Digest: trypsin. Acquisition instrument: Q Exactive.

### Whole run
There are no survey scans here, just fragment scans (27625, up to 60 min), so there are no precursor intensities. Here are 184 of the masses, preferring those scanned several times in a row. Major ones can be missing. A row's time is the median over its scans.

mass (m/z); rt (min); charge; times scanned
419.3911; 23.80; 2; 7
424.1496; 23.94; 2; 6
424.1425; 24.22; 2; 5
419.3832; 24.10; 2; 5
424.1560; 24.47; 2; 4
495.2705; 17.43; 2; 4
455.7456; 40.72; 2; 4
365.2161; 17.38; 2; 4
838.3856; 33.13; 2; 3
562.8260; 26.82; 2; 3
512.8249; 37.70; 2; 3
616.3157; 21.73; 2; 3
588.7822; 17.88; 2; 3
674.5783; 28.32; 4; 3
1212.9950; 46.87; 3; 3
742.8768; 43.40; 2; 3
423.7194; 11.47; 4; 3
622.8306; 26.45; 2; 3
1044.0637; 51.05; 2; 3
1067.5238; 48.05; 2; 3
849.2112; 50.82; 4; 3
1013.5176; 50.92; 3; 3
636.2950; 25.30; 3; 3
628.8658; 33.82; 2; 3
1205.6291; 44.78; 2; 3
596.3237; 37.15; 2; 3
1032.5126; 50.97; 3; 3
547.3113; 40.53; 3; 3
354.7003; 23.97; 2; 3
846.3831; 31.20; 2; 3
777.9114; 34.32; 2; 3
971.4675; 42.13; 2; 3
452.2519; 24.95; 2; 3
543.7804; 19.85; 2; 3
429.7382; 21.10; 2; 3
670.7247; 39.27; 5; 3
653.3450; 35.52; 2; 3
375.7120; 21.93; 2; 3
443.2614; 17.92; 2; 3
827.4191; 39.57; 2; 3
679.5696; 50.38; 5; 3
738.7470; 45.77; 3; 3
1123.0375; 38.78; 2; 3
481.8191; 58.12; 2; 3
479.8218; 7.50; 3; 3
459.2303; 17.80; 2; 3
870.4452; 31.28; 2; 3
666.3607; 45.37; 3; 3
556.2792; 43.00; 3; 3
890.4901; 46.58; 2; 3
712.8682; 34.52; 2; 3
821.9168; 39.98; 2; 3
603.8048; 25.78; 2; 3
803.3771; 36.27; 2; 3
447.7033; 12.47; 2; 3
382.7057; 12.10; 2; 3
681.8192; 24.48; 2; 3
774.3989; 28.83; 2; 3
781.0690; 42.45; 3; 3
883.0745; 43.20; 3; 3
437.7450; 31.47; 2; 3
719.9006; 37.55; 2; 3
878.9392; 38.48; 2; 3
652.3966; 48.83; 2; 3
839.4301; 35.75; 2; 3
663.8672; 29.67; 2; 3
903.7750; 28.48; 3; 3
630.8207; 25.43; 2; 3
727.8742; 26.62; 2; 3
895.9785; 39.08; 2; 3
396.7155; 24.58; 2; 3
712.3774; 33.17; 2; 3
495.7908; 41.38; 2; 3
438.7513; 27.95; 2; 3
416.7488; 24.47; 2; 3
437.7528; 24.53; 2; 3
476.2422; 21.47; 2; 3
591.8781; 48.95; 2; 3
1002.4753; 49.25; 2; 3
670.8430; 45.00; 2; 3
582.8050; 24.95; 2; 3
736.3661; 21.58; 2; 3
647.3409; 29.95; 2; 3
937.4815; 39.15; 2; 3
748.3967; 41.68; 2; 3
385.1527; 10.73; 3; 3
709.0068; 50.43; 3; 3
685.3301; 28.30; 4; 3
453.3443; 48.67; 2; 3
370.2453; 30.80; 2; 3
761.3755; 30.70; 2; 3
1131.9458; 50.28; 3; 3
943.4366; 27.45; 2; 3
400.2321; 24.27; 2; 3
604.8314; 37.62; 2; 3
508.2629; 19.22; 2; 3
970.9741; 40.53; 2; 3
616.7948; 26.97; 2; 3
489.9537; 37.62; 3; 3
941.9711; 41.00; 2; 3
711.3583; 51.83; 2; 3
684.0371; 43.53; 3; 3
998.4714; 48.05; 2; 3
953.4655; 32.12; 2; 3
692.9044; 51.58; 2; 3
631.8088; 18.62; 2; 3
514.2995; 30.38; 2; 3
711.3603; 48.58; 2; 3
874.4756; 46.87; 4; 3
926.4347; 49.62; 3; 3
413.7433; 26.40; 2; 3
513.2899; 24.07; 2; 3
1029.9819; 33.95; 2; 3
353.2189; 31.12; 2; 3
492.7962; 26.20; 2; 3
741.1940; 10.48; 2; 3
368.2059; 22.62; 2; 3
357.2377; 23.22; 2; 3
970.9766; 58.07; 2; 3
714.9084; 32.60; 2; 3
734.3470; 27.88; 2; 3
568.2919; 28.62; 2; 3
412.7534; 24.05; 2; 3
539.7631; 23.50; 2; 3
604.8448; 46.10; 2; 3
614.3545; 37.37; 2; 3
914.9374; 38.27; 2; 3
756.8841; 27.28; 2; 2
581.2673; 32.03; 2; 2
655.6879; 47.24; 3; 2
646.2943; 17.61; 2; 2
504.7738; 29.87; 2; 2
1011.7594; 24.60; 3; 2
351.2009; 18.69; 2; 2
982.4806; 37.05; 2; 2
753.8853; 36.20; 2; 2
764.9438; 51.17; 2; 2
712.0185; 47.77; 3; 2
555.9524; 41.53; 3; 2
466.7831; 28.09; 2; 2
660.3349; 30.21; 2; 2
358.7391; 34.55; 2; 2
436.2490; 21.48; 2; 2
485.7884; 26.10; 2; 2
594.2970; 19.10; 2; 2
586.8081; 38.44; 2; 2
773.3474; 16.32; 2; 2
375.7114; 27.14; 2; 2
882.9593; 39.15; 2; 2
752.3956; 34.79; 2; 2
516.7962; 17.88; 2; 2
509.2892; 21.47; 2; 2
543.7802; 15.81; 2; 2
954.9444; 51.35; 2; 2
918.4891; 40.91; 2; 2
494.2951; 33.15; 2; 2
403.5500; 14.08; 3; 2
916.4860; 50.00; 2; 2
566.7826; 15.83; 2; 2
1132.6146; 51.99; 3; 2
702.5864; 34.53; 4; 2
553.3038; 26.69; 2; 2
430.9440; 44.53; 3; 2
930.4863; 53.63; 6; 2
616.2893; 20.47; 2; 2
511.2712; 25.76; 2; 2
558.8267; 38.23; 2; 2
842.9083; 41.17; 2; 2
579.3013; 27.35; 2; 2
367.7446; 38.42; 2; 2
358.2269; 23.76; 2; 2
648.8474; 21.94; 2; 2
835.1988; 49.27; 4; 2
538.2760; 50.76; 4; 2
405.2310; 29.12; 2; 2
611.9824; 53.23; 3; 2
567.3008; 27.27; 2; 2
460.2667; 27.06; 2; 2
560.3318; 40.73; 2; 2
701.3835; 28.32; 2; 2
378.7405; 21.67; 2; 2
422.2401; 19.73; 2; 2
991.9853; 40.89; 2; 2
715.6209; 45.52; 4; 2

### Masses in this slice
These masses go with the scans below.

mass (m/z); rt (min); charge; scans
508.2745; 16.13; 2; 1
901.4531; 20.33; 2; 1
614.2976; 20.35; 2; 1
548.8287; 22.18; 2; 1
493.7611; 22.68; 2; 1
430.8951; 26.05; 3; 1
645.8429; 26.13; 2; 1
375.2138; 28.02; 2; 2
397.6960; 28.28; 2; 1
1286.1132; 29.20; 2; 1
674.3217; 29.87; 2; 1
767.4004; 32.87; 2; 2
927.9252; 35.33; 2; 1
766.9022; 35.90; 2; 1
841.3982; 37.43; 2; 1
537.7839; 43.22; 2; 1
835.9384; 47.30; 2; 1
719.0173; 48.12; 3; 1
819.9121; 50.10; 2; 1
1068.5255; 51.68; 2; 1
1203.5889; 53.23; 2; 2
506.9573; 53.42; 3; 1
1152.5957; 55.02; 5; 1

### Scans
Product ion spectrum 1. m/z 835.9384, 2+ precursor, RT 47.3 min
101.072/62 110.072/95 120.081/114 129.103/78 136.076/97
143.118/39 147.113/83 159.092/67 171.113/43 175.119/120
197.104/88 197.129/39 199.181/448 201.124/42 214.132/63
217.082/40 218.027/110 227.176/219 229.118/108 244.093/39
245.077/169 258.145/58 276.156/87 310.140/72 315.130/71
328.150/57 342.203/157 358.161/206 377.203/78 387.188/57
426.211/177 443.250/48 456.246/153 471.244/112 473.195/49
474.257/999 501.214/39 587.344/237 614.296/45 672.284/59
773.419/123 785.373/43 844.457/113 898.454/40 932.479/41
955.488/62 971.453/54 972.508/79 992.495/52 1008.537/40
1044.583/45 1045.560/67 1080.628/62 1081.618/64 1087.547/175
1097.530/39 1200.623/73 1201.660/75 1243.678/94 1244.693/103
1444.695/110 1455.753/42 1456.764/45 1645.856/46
Assignments: 147.11 [y(1) +K]; 276.16 [y(2) +E]; 377.20 [y(3) +T]; 474.26 [y(4) +P]; 587.34 [y(5) +L]; 773.42 [y(6) +W]; 844.46 [y(7) +A]; 972.51 [y(8) +Q]; 1087.55 [y(9) +D]; 1200.62 [y(10) +L]; 1444.70 [y(12) +DE]; 227.18 [b(2) +IL]; 342.20 [b(3) +D]; 471.24 [b(4) +E]; 898.45 [b(8)]; 129.10 [y(1)-H2O]; 258.15 [y(2)-H2O]; 456.25 [y(4)-H2O]; 955.49 [y(8)-NH3]; 199.18 [a(2)]; 443.25 [a(4)]; 201.12 [internal LD-CO]; 217.08 [internal DE-CO]; 229.12 [internal LD]; 244.09 [internal DQ]; 245.08 [internal DE]; 310.14 [internal PTE-H2O]; 315.13 [internal DQA]; 328.15 [internal PTE]; 358.16 [internal LDE]; 501.21 [internal DQAW]; 101.07 [imm(Q)]; 159.09 [imm(W)]
Candidate: ILDELDQAWLPTEK 99%

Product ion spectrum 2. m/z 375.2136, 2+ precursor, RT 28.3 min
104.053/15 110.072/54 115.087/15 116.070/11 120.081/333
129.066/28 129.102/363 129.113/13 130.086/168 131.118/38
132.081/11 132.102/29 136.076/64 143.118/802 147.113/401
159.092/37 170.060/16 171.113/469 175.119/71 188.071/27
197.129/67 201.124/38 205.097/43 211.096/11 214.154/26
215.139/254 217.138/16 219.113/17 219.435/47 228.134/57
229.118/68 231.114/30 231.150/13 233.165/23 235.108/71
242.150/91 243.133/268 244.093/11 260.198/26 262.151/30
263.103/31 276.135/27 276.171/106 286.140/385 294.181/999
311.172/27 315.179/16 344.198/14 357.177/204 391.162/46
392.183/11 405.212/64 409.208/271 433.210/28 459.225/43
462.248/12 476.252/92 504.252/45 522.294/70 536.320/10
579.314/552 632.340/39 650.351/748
Assignments: 147.11 [y(1) +K]; 294.18 [y(2) +F]; 409.21 [y(3) +D]; 522.29 [y(4) +L]; 579.31 [y(5) +G]; 650.35 [y(6) +A]; 171.11 [b(2) +VA]; 228.13 [b(3) +G]; 129.10 [y(1)-H2O]; 130.09 [y(1)-NH3]; 276.17 [y(2)-H2O]; 392.18 [y(3)-NH3]; 632.34 [y(6)-H2O]; 143.12 [a(2)]; 129.07 [internal AG]; 201.12 [internal LD-CO]; 229.12 [internal LD]; 235.11 [internal DF-CO]; 242.15 [internal AGL]; 263.10 [internal DF]; 286.14 [internal GLD]; 357.18 [internal AGLD]; 433.21 [internal GLDF]; 120.08 [imm(F)]
Candidate: VAGLDFK 99%

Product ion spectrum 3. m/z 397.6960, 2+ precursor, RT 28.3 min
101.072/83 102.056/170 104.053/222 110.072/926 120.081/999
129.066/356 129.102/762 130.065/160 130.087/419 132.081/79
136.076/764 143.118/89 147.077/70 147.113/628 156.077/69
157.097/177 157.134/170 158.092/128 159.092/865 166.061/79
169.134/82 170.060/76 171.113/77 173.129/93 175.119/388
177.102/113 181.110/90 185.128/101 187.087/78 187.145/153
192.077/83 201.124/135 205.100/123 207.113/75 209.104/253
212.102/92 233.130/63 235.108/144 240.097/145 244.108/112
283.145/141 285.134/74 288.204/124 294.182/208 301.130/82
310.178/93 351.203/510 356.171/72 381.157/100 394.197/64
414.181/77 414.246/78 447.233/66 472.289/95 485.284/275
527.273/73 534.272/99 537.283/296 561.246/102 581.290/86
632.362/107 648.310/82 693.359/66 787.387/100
Assignments: 175.12 [y(1) +R]; 537.28 [y(5)]; 129.07 [b(2) +AG]; 158.09 [y(1)-NH3]; 648.31 [y(6)-H2O]; 240.10 [b(3)-H2O]; 101.07 [a(2)]; 102.06 [imm(E)]; 120.08 [imm(F)]
Candidate: AGEFGSAR 45%

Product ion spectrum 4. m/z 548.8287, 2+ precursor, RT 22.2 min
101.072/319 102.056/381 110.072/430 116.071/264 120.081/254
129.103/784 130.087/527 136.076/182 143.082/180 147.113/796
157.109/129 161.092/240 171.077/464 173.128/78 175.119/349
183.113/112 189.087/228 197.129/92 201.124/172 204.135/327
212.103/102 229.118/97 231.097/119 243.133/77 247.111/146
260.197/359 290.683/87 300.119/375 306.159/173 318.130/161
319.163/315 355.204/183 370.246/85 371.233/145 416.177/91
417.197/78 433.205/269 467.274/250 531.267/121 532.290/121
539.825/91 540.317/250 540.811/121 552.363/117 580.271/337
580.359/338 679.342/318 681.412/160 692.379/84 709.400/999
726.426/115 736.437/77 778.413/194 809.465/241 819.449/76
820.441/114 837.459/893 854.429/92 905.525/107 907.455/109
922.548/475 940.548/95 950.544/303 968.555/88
Assignments: 147.11 [y(1) +K]; 260.20 [y(2) +L]; 940.55 [y(8)]; 467.27 [b(4)]; 580.36 [b(5) +L]; 290.68 [b(5) 2+]; 709.40 [b(6) +E]; 355.20 [b(6) 2+]; 837.46 [b(7) +Q]; 950.54 [b(8) +L]; 129.10 [y(1)-H2O]; 130.09 [y(1)-NH3]; 370.25 [y(3)-H2O]; 371.23 [y(3)-NH3]; 692.38 [b(6)-NH3]; 819.45 [b(7)-H2O]; 820.44 [b(7)-NH3]; 552.36 [a(5)]; 809.47 [a(7)]; 922.55 [a(8)]; 539.83 [p-H2O 2+]; 540.32 [p-NH3 2+]; 101.07 [imm(Q)]; 102.06 [imm(E)]
Candidate: RPVNLEQLK 99%

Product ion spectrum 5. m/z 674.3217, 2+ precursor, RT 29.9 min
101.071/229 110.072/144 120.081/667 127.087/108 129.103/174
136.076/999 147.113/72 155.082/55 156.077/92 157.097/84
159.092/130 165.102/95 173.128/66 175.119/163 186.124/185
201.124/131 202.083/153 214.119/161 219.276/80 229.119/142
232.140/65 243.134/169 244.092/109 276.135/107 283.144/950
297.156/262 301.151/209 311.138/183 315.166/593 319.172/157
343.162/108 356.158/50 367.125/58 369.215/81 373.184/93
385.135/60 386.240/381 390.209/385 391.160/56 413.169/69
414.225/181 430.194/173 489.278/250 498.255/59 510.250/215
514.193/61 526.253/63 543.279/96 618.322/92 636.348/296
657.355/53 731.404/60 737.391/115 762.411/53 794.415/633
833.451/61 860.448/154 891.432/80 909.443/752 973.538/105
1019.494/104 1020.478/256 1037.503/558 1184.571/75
Assignments: 175.12 [y(1) +R]; 232.14 [y(2) +G]; 319.17 [y(3) +S]; 390.21 [y(4) +A]; 489.28 [y(5) +V]; 636.35 [y(6) +F]; 737.39 [y(7) +T]; 794.42 [y(8) +G]; 909.44 [y(9) +D]; 1037.50 [y(10) +Q]; 1184.57 [y(11) +F]; 311.14 [b(2) +YF]; 373.18 [y(4)-NH3]; 891.43 [y(9)-H2O]; 1019.49 [y(10)-H2O]; 1020.48 [y(10)-NH3]; 510.25 [y(10)-H2O 2+]; 283.14 [a(2)]; 244.09 [internal QD]; 276.14 [internal FQ]; 315.17 [internal VASG]; 391.16 [internal FQD]; 101.07 [imm(Q)]; 120.08 [imm(F)]; 136.08 [imm(Y)]
Candidate: YFQDGTFVASGR 99%

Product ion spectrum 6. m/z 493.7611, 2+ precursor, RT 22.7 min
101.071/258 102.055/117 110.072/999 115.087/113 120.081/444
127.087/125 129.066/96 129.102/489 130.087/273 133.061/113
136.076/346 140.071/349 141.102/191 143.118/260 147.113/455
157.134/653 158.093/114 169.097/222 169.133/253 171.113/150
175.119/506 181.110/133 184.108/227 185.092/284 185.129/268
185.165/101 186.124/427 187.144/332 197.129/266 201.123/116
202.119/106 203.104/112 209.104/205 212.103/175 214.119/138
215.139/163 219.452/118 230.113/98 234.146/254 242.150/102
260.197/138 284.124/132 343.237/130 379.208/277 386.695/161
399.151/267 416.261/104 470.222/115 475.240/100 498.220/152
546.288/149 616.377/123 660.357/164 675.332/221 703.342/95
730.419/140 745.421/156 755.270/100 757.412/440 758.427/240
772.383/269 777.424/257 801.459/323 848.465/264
Assignments: 147.11 [y(1) +K]; 260.20 [y(2) +L]; 660.36 [y(6)]; 757.41 [y(7) +P]; 379.21 [y(7) 2+]; 230.11 [b(2) +QT]; 129.10 [y(1)-H2O]; 130.09 [y(1)-NH3]; 212.10 [b(2)-H2O]; 101.07 [a(1)]; 202.12 [a(2)]
Candidate: QTPADDVLK 98%

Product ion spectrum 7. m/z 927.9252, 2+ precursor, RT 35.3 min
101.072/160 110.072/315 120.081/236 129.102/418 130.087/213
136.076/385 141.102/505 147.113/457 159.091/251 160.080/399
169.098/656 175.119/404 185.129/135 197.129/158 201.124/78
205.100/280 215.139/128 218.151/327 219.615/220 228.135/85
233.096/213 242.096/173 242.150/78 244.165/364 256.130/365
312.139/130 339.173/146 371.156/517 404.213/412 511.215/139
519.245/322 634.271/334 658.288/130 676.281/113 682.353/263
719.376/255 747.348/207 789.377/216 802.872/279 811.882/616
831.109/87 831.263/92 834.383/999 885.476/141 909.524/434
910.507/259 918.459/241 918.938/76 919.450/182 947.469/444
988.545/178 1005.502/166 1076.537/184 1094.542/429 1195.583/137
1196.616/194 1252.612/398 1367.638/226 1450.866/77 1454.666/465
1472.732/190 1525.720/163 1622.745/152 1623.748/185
Assignments: 147.11 [y(1) +K]; 218.15 [y(2) +A]; 404.21 [y(4) +GE]; 519.25 [y(5) +D]; 634.27 [y(6) +D]; 747.35 [y(7) +I]; 834.38 [y(8) +S]; 947.47 [y(9) +I]; 1094.54 [y(10) +F]; 1195.58 [y(11) +T]; 1252.61 [y(12) +G]; 1367.64 [y(13) +D]; 1454.67 [y(14) +S]; 1525.72 [y(15) +A]; 1622.75 [y(16) +P]; 811.88 [y(16) 2+]; 233.10 [b(2) +MT]; 129.10 [y(1)-H2O]; 130.09 [y(1)-NH3]; 201.12 [y(2)-NH3]; 1076.54 [y(10)-H2O]; 802.87 [y(16)-H2O 2+]; 312.14 [b(3)-H2O]; 205.10 [a(2)]; 141.10 [internal PA-CO]; 169.10 [internal PA]; 256.13 [internal PAS]; 371.16 [internal PASD]; 120.08 [imm(F)]; 1623.75 [y(16) M+1]
Candidate: MTPASDGTFISIDDGEAK 99%

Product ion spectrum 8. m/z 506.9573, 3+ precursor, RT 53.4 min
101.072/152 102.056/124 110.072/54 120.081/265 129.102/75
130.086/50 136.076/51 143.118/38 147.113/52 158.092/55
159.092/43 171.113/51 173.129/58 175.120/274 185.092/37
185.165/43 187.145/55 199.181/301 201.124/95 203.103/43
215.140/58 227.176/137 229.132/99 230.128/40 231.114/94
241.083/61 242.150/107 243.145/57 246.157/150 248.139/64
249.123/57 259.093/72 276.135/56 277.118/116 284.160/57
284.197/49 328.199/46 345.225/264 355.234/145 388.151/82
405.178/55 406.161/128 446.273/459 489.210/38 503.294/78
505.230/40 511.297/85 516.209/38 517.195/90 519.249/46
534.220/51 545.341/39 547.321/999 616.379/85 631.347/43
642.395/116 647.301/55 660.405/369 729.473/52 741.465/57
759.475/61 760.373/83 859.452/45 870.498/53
Assignments: 175.12 [y(1) +R]; 246.16 [y(2) +A]; 345.23 [y(3) +V]; 446.27 [y(4) +T]; 547.32 [y(5) +T]; 660.41 [y(6) +L]; 759.48 [y(7) +V]; 227.18 [b(2) +LL]; 355.23 [b(3) +Q]; 631.35 [b(5) +FE]; 859.45 [b(7) +EV]; 158.09 [y(1)-NH3]; 229.13 [y(2)-NH3]; 328.20 [y(3)-NH3]; 642.40 [y(6)-H2O]; 741.47 [y(7)-H2O]; 870.50 [y(8)-H2O]; 199.18 [a(2)]; 143.12 [internal VA-CO]; 171.11 [internal VA]; 173.13 [internal TV-CO]; 185.09 [internal TT-H2O]; 187.15 [internal LT-CO]; 201.12 [internal TV]; 203.10 [internal TT]; 215.14 [internal LT]; 241.08 [internal EE-H2O]; 242.15 [internal LQ]; 248.14 [internal QF-CO]; 249.12 [internal FE-CO]; 259.09 [internal EE]; 276.14 [internal QF]; 277.12 [internal FE]; 388.15 [internal FEE-H2O]; 405.18 [internal QFE]; 406.16 [internal FEE]; 505.23 [internal FEEV]; 534.22 [internal QFEE]; 101.07 [imm(Q)]; 102.06 [imm(E)]; 120.08 [imm(F)]
Candidate: LLQFEEVLTTVAR 75%; or LLQFEEVITTVAR 20%

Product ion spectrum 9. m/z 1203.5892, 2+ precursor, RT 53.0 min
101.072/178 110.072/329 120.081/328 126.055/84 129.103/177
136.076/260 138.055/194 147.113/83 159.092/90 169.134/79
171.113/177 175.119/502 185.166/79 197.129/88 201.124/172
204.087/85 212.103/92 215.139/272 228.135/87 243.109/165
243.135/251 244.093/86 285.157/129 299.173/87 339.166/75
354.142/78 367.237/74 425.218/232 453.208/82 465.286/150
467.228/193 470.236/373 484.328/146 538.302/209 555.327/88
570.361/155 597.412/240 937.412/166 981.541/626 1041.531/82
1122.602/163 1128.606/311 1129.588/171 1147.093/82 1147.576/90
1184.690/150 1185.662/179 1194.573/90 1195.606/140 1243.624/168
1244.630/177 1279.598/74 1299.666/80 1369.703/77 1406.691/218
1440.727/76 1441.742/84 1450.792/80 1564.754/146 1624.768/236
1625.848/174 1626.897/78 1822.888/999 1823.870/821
Assignments: -
Candidate: not identified

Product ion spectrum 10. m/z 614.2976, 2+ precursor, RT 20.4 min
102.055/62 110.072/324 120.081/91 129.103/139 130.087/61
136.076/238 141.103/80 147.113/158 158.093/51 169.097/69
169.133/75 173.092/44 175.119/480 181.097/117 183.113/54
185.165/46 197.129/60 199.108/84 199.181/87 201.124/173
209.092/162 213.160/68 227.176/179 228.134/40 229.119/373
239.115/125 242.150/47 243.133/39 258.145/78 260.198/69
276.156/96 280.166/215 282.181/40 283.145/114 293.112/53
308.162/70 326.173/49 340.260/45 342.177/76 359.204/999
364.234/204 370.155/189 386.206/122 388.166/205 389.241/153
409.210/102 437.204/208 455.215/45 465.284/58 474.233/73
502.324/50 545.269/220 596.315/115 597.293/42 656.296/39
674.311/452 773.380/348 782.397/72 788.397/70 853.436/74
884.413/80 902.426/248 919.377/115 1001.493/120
Assignments: 175.12 [y(1) +R]; 359.20 [y(3) +PS]; 474.23 [y(4) +D]; 545.27 [y(5) +A]; 674.31 [y(6) +E]; 773.38 [y(7) +V]; 902.43 [y(8) +E]; 1001.49 [y(9) +V]; 326.17 [b(3) +EPV]; 455.22 [b(4) +E]; 158.09 [y(1)-NH3]; 342.18 [y(3)-NH3]; 656.30 [y(6)-H2O]; 884.41 [y(8)-H2O]; 209.09 [b(2)-H2O]; 308.16 [b(3)-H2O]; 437.20 [b(4)-H2O]; 102.06 [a(1)]; 199.11 [a(2)]; 169.13 [internal PV-CO]; 197.13 [internal PV]; 201.12 [internal VE-CO]; 229.12 [internal VE]
Candidate: EPVEVEADPSR 99%

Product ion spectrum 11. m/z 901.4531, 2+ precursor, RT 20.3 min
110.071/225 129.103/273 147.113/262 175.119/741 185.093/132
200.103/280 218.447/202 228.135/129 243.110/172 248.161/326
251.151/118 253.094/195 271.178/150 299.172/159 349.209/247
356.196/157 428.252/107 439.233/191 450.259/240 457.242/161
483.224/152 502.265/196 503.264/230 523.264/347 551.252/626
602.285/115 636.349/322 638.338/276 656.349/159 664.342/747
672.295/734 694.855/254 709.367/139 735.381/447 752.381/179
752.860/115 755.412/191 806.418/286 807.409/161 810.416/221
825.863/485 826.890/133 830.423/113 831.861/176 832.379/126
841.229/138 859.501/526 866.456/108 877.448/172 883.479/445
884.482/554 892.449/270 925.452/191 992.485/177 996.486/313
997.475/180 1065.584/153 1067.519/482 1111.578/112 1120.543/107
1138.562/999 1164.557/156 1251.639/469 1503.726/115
Assignments: 147.11 [y(1) +K]; 248.16 [y(2) +T]; 349.21 [y(3) +T]; 450.26 [y(4) +T]; 638.34 [y(6) +ST]; 709.37 [y(7) +A]; 810.42 [y(8) +T]; 925.45 [y(9) +D]; 996.49 [y(10) +A]; 1067.52 [y(11) +A]; 1138.56 [y(12) +A]; 1251.64 [y(13) +L]; 694.86 [y(14) 2+ +H]; 1503.73 [y(15) +D]; 752.38 [y(15) 2+]; 830.42 [y(17) 2+ +GV]; 200.10 [b(3) +AAG]; 299.17 [b(4) +V]; 551.25 [b(6) +DH]; 664.34 [b(7) +L]; 735.38 [b(8) +A]; 806.42 [b(9) +A]; 877.45 [b(10) +A]; 439.23 [b(10) 2+]; 992.49 [b(11) +D]; 1164.56 [b(13) +TA]; 129.10 [y(1)-H2O]; 1120.54 [y(12)-H2O]; 271.18 [a(4)]; 523.26 [a(6)]; 636.35 [a(7)]; 892.45 [p-H2O 2+]; 228.14 [internal AGV]; 251.15 [internal HL]; 253.09 [internal DH]; 110.07 [imm(H)]
Candidate: AAGVDHLAAADTASTTTTK 99%

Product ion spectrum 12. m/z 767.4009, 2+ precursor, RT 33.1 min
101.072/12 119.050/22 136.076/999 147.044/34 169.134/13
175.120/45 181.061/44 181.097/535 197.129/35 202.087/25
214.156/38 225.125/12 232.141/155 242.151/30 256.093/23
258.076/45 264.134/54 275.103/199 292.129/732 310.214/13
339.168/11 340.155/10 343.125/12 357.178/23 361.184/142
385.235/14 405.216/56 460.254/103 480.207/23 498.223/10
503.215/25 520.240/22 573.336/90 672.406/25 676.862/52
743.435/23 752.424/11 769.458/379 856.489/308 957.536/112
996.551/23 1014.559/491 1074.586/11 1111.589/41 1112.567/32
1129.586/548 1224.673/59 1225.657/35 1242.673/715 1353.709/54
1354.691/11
Assignments: 175.12 [y(1) +R]; 232.14 [y(2) +G]; 361.18 [y(3) +E]; 460.25 [y(4) +V]; 573.34 [y(5) +L]; 672.41 [y(6) +V]; 769.46 [y(7) +P]; 385.24 [y(7) 2+]; 856.49 [y(8) +S]; 957.54 [y(9) +T]; 1014.56 [y(10) +G]; 1129.59 [y(11) +N[Deamidated]]; 1242.67 [y(12) +L]; 292.13 [b(2) +YQ]; 405.22 [b(3) +L]; 520.24 [b(4) +N[Deamidated]]; 996.55 [y(10)-H2O]; 1112.57 [y(11)-NH3]; 1353.71 [y(13)-NH3]; 676.86 [y(13)-H2O 2+]; 275.10 [b(2)-NH3]; 503.22 [b(4)-NH3]; 264.13 [a(2)]; 169.13 [internal PV-CO]; 197.13 [internal PV]; 214.16 [internal QL-CO]; 242.15 [internal QL]; 310.21 [internal PVL]; 357.18 [internal QLN[Deamidated]]; 101.07 [imm(Q)]; 136.08 [imm(Y)]
Candidate: YQLN[Deamidated]GTSPVLVEGR 99%

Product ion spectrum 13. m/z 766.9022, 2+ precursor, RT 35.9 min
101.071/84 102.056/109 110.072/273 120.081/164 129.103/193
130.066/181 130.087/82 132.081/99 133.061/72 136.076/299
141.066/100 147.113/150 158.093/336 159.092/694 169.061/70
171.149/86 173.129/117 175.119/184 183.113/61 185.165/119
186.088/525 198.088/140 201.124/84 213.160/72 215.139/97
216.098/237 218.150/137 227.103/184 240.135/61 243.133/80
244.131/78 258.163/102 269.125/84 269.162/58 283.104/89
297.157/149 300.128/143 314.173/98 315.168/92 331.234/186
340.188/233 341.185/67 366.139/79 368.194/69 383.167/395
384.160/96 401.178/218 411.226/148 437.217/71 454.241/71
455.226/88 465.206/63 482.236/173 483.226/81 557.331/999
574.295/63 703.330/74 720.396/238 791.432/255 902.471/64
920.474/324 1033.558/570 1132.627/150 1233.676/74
Assignments: 147.11 [y(1) +K]; 218.15 [y(2) +A]; 331.23 [y(3) +L]; 557.33 [y(5) +PE]; 720.40 [y(6) +Y]; 791.43 [y(7) +A]; 920.47 [y(8) +E]; 1033.56 [y(9) +L]; 1132.63 [y(10) +V]; 1233.68 [y(11) +T]; 186.09 [b(2) +NA]; 300.13 [b(3) +N]; 401.18 [b(4) +T]; 129.10 [y(1)-H2O]; 130.09 [y(1)-NH3]; 201.12 [y(2)-NH3]; 902.47 [y(8)-H2O]; 169.06 [b(2)-NH3]; 283.10 [b(3)-NH3]; 383.17 [b(4)-H2O]; 482.24 [b(5)-H2O]; 158.09 [a(2)]; 185.17 [internal VL-CO]; 198.09 [internal NT-H2O]; 213.16 [internal VL]; 215.14 [internal LE-CO]; 216.10 [internal NT]; 227.10 [internal PE]; 243.13 [internal LE]; 297.16 [internal NTV-H2O]; 314.17 [internal LEA]; 315.17 [internal NTV]; 340.19 [internal PEL]; 411.23 [internal PELA]; 102.06 [imm(E)]; 136.08 [imm(Y)]
Candidate: NANTVLEAYPELAK 99%

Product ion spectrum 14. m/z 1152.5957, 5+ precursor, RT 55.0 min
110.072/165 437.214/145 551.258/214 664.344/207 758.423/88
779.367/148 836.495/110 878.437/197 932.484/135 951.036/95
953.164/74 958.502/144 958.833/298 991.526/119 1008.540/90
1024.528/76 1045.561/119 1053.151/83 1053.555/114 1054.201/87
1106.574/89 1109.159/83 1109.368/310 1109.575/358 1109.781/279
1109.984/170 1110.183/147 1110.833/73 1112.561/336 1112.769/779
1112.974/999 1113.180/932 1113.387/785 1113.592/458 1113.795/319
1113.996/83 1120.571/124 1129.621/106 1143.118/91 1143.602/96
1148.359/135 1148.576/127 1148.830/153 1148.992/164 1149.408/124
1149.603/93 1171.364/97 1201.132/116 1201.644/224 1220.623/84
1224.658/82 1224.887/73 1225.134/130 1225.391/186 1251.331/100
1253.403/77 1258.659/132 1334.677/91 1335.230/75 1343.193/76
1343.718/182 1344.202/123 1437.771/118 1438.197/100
Assignments: -
Candidate: no reliable match

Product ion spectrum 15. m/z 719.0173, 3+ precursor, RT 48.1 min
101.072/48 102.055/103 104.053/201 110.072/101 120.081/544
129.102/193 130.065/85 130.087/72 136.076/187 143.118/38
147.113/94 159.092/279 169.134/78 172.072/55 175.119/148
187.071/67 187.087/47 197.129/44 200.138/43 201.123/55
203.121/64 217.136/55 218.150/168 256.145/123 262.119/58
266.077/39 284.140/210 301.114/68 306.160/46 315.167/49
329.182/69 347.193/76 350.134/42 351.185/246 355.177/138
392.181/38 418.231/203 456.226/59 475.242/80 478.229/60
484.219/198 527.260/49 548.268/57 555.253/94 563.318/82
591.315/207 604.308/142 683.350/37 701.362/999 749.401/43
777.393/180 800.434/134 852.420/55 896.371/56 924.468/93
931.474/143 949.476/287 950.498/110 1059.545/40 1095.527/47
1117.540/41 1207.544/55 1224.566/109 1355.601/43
Assignments: 147.11 [y(1) +K]; 218.15 [y(2) +A]; 347.19 [y(3) +E]; 418.23 [y(4) +A]; 604.31 [y(5) +W]; 701.36 [y(6) +P]; 351.19 [y(6) 2+]; 800.43 [y(7) +V]; 931.47 [y(8) +M]; 1117.54 [y(10) +GE]; 200.14 [b(2) +KA]; 315.17 [b(3) +D]; 478.23 [b(4) +Y]; 591.32 [b(5) +I]; 777.39 [b(6) +W]; 924.47 [b(7) +F]; 1095.53 [b(9) +NG]; 548.27 [b(9) 2+]; 1224.57 [b(10) +E]; 1355.60 [b(11) +M]; 129.10 [y(1)-H2O]; 130.09 [y(1)-NH3]; 201.12 [y(2)-NH3]; 329.18 [y(3)-H2O]; 683.35 [y(6)-H2O]; 1207.54 [b(10)-NH3]; 563.32 [a(5)]; 749.40 [a(6)]; 169.13 [internal VP-CO]; 172.07 [internal NG]; 187.07 [internal AD]; 197.13 [internal VP]; 256.15 [internal PW-CO]; 262.12 [internal FN]; 284.14 [internal PW]; 301.11 [internal NGE]; 350.13 [internal ADY]; 355.18 [internal PWA]; 392.18 [internal DYI]; 484.22 [internal PWAE]; 102.06 [imm(E)]; 104.05 [imm(M)]; 120.08 [imm(F)]; 136.08 [imm(Y)]; 159.09 [imm(W)]
Candidate: KADYIWFNGEMVPWAEAK 99%

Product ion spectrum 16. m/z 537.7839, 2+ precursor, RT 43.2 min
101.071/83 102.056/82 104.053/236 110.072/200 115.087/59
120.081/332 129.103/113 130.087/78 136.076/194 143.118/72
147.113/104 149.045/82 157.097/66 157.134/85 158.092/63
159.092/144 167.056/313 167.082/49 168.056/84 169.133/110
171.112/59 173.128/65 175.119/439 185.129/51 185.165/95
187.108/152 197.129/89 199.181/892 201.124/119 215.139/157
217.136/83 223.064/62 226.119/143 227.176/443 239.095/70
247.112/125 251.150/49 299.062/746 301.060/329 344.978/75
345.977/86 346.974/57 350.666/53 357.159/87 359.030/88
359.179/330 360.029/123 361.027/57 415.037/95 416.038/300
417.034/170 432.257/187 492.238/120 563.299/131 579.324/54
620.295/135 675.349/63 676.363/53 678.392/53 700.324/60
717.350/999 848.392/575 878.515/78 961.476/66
Assignments: 175.12 [y(1) +R]; 492.24 [y(3) +MW]; 620.30 [y(4) +Q]; 717.35 [y(5) +P]; 359.18 [y(5) 2+]; 848.39 [y(6) +M]; 961.48 [y(7) +I]; 227.18 [b(2) +LI]; 158.09 [y(1)-NH3]; 700.32 [y(5)-NH3]; 350.67 [y(5)-NH3 2+]; 199.18 [a(2)]; 226.12 [internal PQ]; 357.16 [internal MPQ]; 101.07 [imm(Q)]; 104.05 [imm(M)]; 159.09 [imm(W)]
Candidate: LIMPQMWR 99%

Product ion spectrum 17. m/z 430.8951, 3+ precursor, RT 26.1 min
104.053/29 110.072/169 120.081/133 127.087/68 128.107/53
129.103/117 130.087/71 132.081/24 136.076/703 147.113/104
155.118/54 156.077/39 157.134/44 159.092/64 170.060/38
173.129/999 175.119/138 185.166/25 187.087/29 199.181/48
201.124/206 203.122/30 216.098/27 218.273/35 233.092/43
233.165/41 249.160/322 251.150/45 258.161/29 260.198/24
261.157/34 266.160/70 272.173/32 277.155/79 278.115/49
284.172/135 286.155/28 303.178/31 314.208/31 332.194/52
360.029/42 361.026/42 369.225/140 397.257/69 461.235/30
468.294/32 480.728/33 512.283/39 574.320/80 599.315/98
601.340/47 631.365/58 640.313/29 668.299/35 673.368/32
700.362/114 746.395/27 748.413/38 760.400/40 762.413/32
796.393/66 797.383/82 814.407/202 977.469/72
Assignments: 147.11 [y(1) +K]; 284.17 [y(2) +H]; 397.26 [y(3) +L]; 512.28 [y(4) +D]; 599.32 [y(5) +S]; 700.36 [y(6) +T]; 814.41 [y(7) +N]; 977.47 [y(8) +Y]; 201.12 [b(2) +SL]; 314.21 [b(3) +L]; 129.10 [y(1)-H2O]; 130.09 [y(1)-NH3]; 266.16 [y(2)-H2O]; 796.39 [y(7)-H2O]; 797.38 [y(7)-NH3]; 480.73 [y(8)-NH3 2+]; 173.13 [a(2)]; 216.10 [internal NT]; 249.16 [internal LY-CO]; 251.15 [internal LH]; 277.16 [internal LY]; 278.12 [internal YN]; 110.07 [imm(H)]; 136.08 [imm(Y)]
Candidate: SLLYNTSDLHK 99%

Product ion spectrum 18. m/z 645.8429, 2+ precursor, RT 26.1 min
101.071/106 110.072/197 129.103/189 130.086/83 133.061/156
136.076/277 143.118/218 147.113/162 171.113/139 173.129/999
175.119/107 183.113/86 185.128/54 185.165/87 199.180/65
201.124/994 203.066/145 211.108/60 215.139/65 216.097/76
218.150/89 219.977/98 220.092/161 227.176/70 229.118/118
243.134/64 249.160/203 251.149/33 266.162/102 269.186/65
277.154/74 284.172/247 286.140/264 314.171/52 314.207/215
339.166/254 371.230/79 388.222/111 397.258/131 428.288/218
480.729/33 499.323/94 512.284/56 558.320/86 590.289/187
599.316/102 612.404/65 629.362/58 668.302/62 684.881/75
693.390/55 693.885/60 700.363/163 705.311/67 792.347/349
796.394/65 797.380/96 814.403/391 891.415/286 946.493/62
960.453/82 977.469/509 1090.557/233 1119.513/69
Same neutral mass as scan 17, at another charge and at about the same time. The peaks in common include that scan's y(1), y(2), y(3), y(4), y(5), y(6), y(7) and y(8).
Assignments: 147.11 [y(1) +K]; 284.17 [y(2) +H]; 397.26 [y(3) +L]; 512.28 [y(4) +D]; 599.32 [y(5) +S]; 700.36 [y(6) +T]; 814.40 [y(7) +N]; 977.47 [y(8) +Y]; 1090.56 [y(9) +L]; 201.12 [b(2) +SL]; 314.21 [b(3) +L]; 129.10 [y(1)-H2O]; 130.09 [y(1)-NH3]; 266.16 [y(2)-H2O]; 796.39 [y(7)-H2O]; 797.38 [y(7)-NH3]; 480.73 [y(8)-NH3 2+]; 183.11 [b(2)-H2O]; 173.13 [a(2)]; 199.18 [internal LL-CO]; 203.07 [internal SD]; 216.10 [internal NT]; 227.18 [internal LL]; 229.12 [internal DL]; 249.16 [internal LY-CO]; 251.15 [internal LH]; 277.15 [internal LY]; 110.07 [imm(H)]; 136.08 [imm(Y)]
Candidate: SLLYNTSDLHK 99%

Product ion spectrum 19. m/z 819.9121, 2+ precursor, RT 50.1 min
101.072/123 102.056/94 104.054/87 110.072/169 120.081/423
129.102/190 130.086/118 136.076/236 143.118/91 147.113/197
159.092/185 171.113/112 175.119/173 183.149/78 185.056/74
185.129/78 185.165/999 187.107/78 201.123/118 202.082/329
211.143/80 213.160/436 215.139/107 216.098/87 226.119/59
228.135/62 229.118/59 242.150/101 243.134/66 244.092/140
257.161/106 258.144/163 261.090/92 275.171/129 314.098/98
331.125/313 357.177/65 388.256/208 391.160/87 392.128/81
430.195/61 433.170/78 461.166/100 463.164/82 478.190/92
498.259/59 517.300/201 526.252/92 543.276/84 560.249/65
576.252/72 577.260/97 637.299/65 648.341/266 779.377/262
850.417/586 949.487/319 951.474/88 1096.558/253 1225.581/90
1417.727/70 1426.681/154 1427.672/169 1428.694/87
Assignments: 147.11 [y(1) +K]; 275.17 [y(2) +Q]; 388.26 [y(3) +L]; 517.30 [y(4) +E]; 648.34 [y(5) +M]; 779.38 [y(6) +M]; 850.42 [y(7) +A]; 949.49 [y(8) +V]; 1096.56 [y(9) +F]; 1225.58 [y(10) +E]; 1426.68 [y(12) +SN]; 213.16 [b(2) +LV]; 543.28 [b(5) +SNE]; 129.10 [y(1)-H2O]; 130.09 [y(1)-NH3]; 257.16 [y(2)-H2O]; 258.14 [y(2)-NH3]; 526.25 [b(5)-NH3]; 185.17 [a(2)]; 143.12 [internal VA-CO]; 171.11 [internal VA]; 187.11 [internal VS]; 202.08 [internal SN]; 215.14 [internal EL-CO]; 216.10 [internal NE-CO]; 242.15 [internal LQ]; 243.13 [internal EL]; 244.09 [internal NE]; 261.09 [internal ME]; 331.13 [internal SNE]; 391.16 [internal NEF]; 430.20 [internal VSNE]; 478.19 [internal SNEF]; 101.07 [imm(Q)]; 102.06 [imm(E)]; 104.05 [imm(M)]; 120.08 [imm(F)]
Candidate: LVSNEFVAMMELQK 90%

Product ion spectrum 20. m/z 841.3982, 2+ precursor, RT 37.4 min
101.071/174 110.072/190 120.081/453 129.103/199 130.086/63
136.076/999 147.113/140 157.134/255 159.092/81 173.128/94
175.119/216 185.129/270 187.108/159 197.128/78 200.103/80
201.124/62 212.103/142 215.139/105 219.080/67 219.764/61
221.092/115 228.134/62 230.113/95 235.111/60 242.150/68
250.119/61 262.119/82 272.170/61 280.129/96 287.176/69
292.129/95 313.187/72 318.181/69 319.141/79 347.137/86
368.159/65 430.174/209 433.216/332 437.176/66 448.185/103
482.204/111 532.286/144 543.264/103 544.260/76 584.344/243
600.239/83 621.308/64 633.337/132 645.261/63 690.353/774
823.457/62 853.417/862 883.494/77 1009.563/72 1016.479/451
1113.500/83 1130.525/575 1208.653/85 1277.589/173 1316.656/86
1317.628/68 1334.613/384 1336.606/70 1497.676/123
Assignments: 175.12 [y(1) +R]; 433.22 [y(4) +GSN]; 532.29 [y(5) +V]; 633.34 [y(6) +T]; 690.35 [y(7) +G]; 853.42 [y(8) +Y]; 1016.48 [y(9) +Y]; 1130.53 [y(10) +N]; 1277.59 [y(11) +F]; 1334.61 [y(12) +G]; 1497.68 [y(13) +Y]; 185.13 [b(2) +LA]; 1113.50 [y(10)-NH3]; 157.13 [a(2)]; 173.13 [internal TV-CO]; 201.12 [internal TV]; 221.09 [internal YG]; 262.12 [internal FN]; 292.13 [internal AYG]; 319.14 [internal GFN]; 368.16 [internal YGF]; 482.20 [internal YGFN]; 120.08 [imm(F)]; 136.08 [imm(Y)]
Candidate: LAYGFNYYGTVGSNR 90%

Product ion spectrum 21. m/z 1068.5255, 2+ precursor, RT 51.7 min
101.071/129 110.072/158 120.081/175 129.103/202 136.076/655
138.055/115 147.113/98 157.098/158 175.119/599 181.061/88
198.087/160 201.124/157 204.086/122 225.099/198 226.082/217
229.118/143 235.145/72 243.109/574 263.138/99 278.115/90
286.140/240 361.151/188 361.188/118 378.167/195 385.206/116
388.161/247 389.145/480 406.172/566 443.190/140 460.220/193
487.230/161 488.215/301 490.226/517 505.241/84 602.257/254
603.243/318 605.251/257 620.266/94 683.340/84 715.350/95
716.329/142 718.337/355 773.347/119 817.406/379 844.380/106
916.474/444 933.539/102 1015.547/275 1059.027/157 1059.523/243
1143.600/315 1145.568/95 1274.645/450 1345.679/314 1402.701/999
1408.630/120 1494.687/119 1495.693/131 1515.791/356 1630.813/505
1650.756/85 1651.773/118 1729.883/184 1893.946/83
Assignments: 175.12 [y(1) +R]; 490.23 [y(4) +EAD]; 605.25 [y(5) +D]; 718.34 [y(6) +L]; 817.41 [y(7) +V]; 916.47 [y(8) +V]; 1015.55 [y(9) +V]; 1143.60 [y(10) +Q]; 1274.65 [y(11) +M]; 1345.68 [y(12) +A]; 1402.70 [y(13) +G]; 1515.79 [y(14) +L]; 1630.81 [y(15) +D]; 1729.88 [y(16) +V]; 243.11 [b(2) +QN]; 406.17 [b(3) +Y]; 505.24 [b(4) +V]; 620.27 [b(5) +D]; 225.10 [b(2)-H2O]; 226.08 [b(2)-NH3]; 388.16 [b(3)-H2O]; 389.15 [b(3)-NH3]; 487.23 [b(4)-H2O]; 488.22 [b(4)-NH3]; 602.26 [b(5)-H2O]; 603.24 [b(5)-NH3]; 716.33 [b(6)-NH3]; 773.35 [b(7)-NH3]; 844.38 [b(8)-NH3]; 101.07 [a(1)]; 1059.03 [p-H2O 2+]; 1059.52 [p-NH3 2+]; 201.12 [internal DL-CO]; 229.12 [internal DL]; 235.15 [internal YV-CO]; 263.14 [internal YV]; 278.12 [internal NY]; 286.14 [internal DLG]; 378.17 [internal YVD]; 385.21 [internal VDLG]; 136.08 [imm(Y)]
Candidate: QNYVDLGAMQVVVLDEADR with an M+1 precursor 99%

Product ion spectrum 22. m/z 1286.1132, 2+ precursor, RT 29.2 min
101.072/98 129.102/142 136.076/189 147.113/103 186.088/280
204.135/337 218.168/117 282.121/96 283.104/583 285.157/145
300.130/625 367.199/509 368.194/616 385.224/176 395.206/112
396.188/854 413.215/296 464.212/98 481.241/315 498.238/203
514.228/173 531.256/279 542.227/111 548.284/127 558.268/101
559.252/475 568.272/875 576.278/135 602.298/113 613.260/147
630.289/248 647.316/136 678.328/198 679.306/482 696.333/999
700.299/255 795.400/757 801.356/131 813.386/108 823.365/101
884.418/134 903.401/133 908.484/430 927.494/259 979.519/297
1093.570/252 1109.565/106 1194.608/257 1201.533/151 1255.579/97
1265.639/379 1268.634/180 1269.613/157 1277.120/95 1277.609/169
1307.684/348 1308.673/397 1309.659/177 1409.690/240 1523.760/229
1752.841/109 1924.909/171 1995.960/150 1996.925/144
Assignments: 147.11 [y(1) +K]; 204.14 [y(2) +G]; 367.20 [y(3) +Y]; 481.24 [y(4) +N]; 568.27 [y(5) +S]; 696.33 [y(6) +Q]; 795.40 [y(7) +V]; 908.48 [y(8) +L]; 979.52 [y(9) +A]; 1093.57 [y(10) +N]; 1194.61 [y(11) +T]; 1409.69 [y(13) +TN]; 1523.76 [y(14) +N]; 1752.84 [y(16) +TQ]; 1924.91 [y(18) +GD]; 1995.96 [y(19) +A]; 186.09 [b(2) +QG]; 300.13 [b(3) +N]; 413.22 [b(4) +L]; 576.28 [b(5) +Y]; 647.32 [b(6) +A]; 129.10 [y(1)-H2O]; 464.21 [y(4)-NH3]; 678.33 [y(6)-H2O]; 679.31 [y(6)-NH3]; 282.12 [b(3)-H2O]; 283.10 [b(3)-NH3]; 395.21 [b(4)-H2O]; 396.19 [b(4)-NH3]; 558.27 [b(5)-H2O]; 559.25 [b(5)-NH3]; 630.29 [b(6)-NH3]; 801.36 [b(8)-H2O]; 101.07 [a(1)]; 548.28 [a(5)]; 1277.61 [p-NH3 2+]; 285.16 [internal GNL]; 136.08 [imm(Y)]
Candidate: QGNLYAGDTQNTNTNALVQSNYGK 99%

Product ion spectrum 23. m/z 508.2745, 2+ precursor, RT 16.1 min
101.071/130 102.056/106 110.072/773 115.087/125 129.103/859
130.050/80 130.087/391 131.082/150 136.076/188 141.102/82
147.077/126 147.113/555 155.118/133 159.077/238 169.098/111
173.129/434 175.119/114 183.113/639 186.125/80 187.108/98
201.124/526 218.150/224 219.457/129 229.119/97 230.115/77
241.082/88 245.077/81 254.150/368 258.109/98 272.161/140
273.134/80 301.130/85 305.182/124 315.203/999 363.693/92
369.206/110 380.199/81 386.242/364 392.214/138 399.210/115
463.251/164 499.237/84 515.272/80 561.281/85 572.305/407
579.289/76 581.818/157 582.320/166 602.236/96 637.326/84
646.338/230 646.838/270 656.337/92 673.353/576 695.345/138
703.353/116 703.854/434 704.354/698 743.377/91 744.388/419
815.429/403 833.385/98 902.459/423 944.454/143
Assignments: 147.11 [y(1) +K]; 218.15 [y(2) +A]; 315.20 [y(3) +P]; 386.24 [y(4) +A]; 572.31 [y(6) +GE]; 673.35 [y(7) +T]; 744.39 [y(8) +A]; 815.43 [y(9) +A]; 902.46 [y(10) +S]; 201.12 [b(2) +LS]; 272.16 [b(3) +A]; 129.10 [y(1)-H2O]; 130.09 [y(1)-NH3]; 363.69 [y(8)-H2O 2+]; 399.21 [y(9)-H2O 2+]; 183.11 [b(2)-H2O]; 254.15 [b(3)-H2O]; 173.13 [a(2)]; 131.08 [internal SA-CO]; 141.10 [internal AP-CO]; 159.08 [internal SA]; 169.10 [internal AP]; 230.12 [internal SAA]; 258.11 [internal GEA]; 102.06 [imm(E)]
Candidate: LSAATGEAPAK 99%

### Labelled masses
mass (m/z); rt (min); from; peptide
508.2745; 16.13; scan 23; LSAATGEAPAK
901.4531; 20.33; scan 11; AAGVDHLAAADTASTTTTK
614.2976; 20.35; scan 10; EPVEVEADPSR
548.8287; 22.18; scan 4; RPVNLEQLK
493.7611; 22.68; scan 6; QTPADDVLK
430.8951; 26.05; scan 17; SLLYNTSDLHK
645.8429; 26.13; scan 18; SLLYNTSDLHK
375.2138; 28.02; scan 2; VAGLDFK
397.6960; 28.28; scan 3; AGEFGSAR (only a guess)
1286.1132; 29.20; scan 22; QGNLYAGDTQNTNTNALVQSNYGK
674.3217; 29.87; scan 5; YFQDGTFVASGR
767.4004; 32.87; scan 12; YQLN[Deamidated]GTSPVLVEGR
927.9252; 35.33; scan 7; MTPASDGTFISIDDGEAK
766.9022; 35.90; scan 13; NANTVLEAYPELAK
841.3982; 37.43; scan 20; LAYGFNYYGTVGSNR
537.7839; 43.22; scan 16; LIMPQMWR
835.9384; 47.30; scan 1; ILDELDQAWLPTEK
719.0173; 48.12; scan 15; KADYIWFNGEMVPWAEAK
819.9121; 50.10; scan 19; LVSNEFVAMMELQK
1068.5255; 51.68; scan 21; QNYVDLGAMQVVVLDEADR with an M+1 precursor
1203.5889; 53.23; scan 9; unassigned
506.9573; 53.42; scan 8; LLQFEEVLTTVAR (I or L uncertain)
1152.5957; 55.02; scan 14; unassigned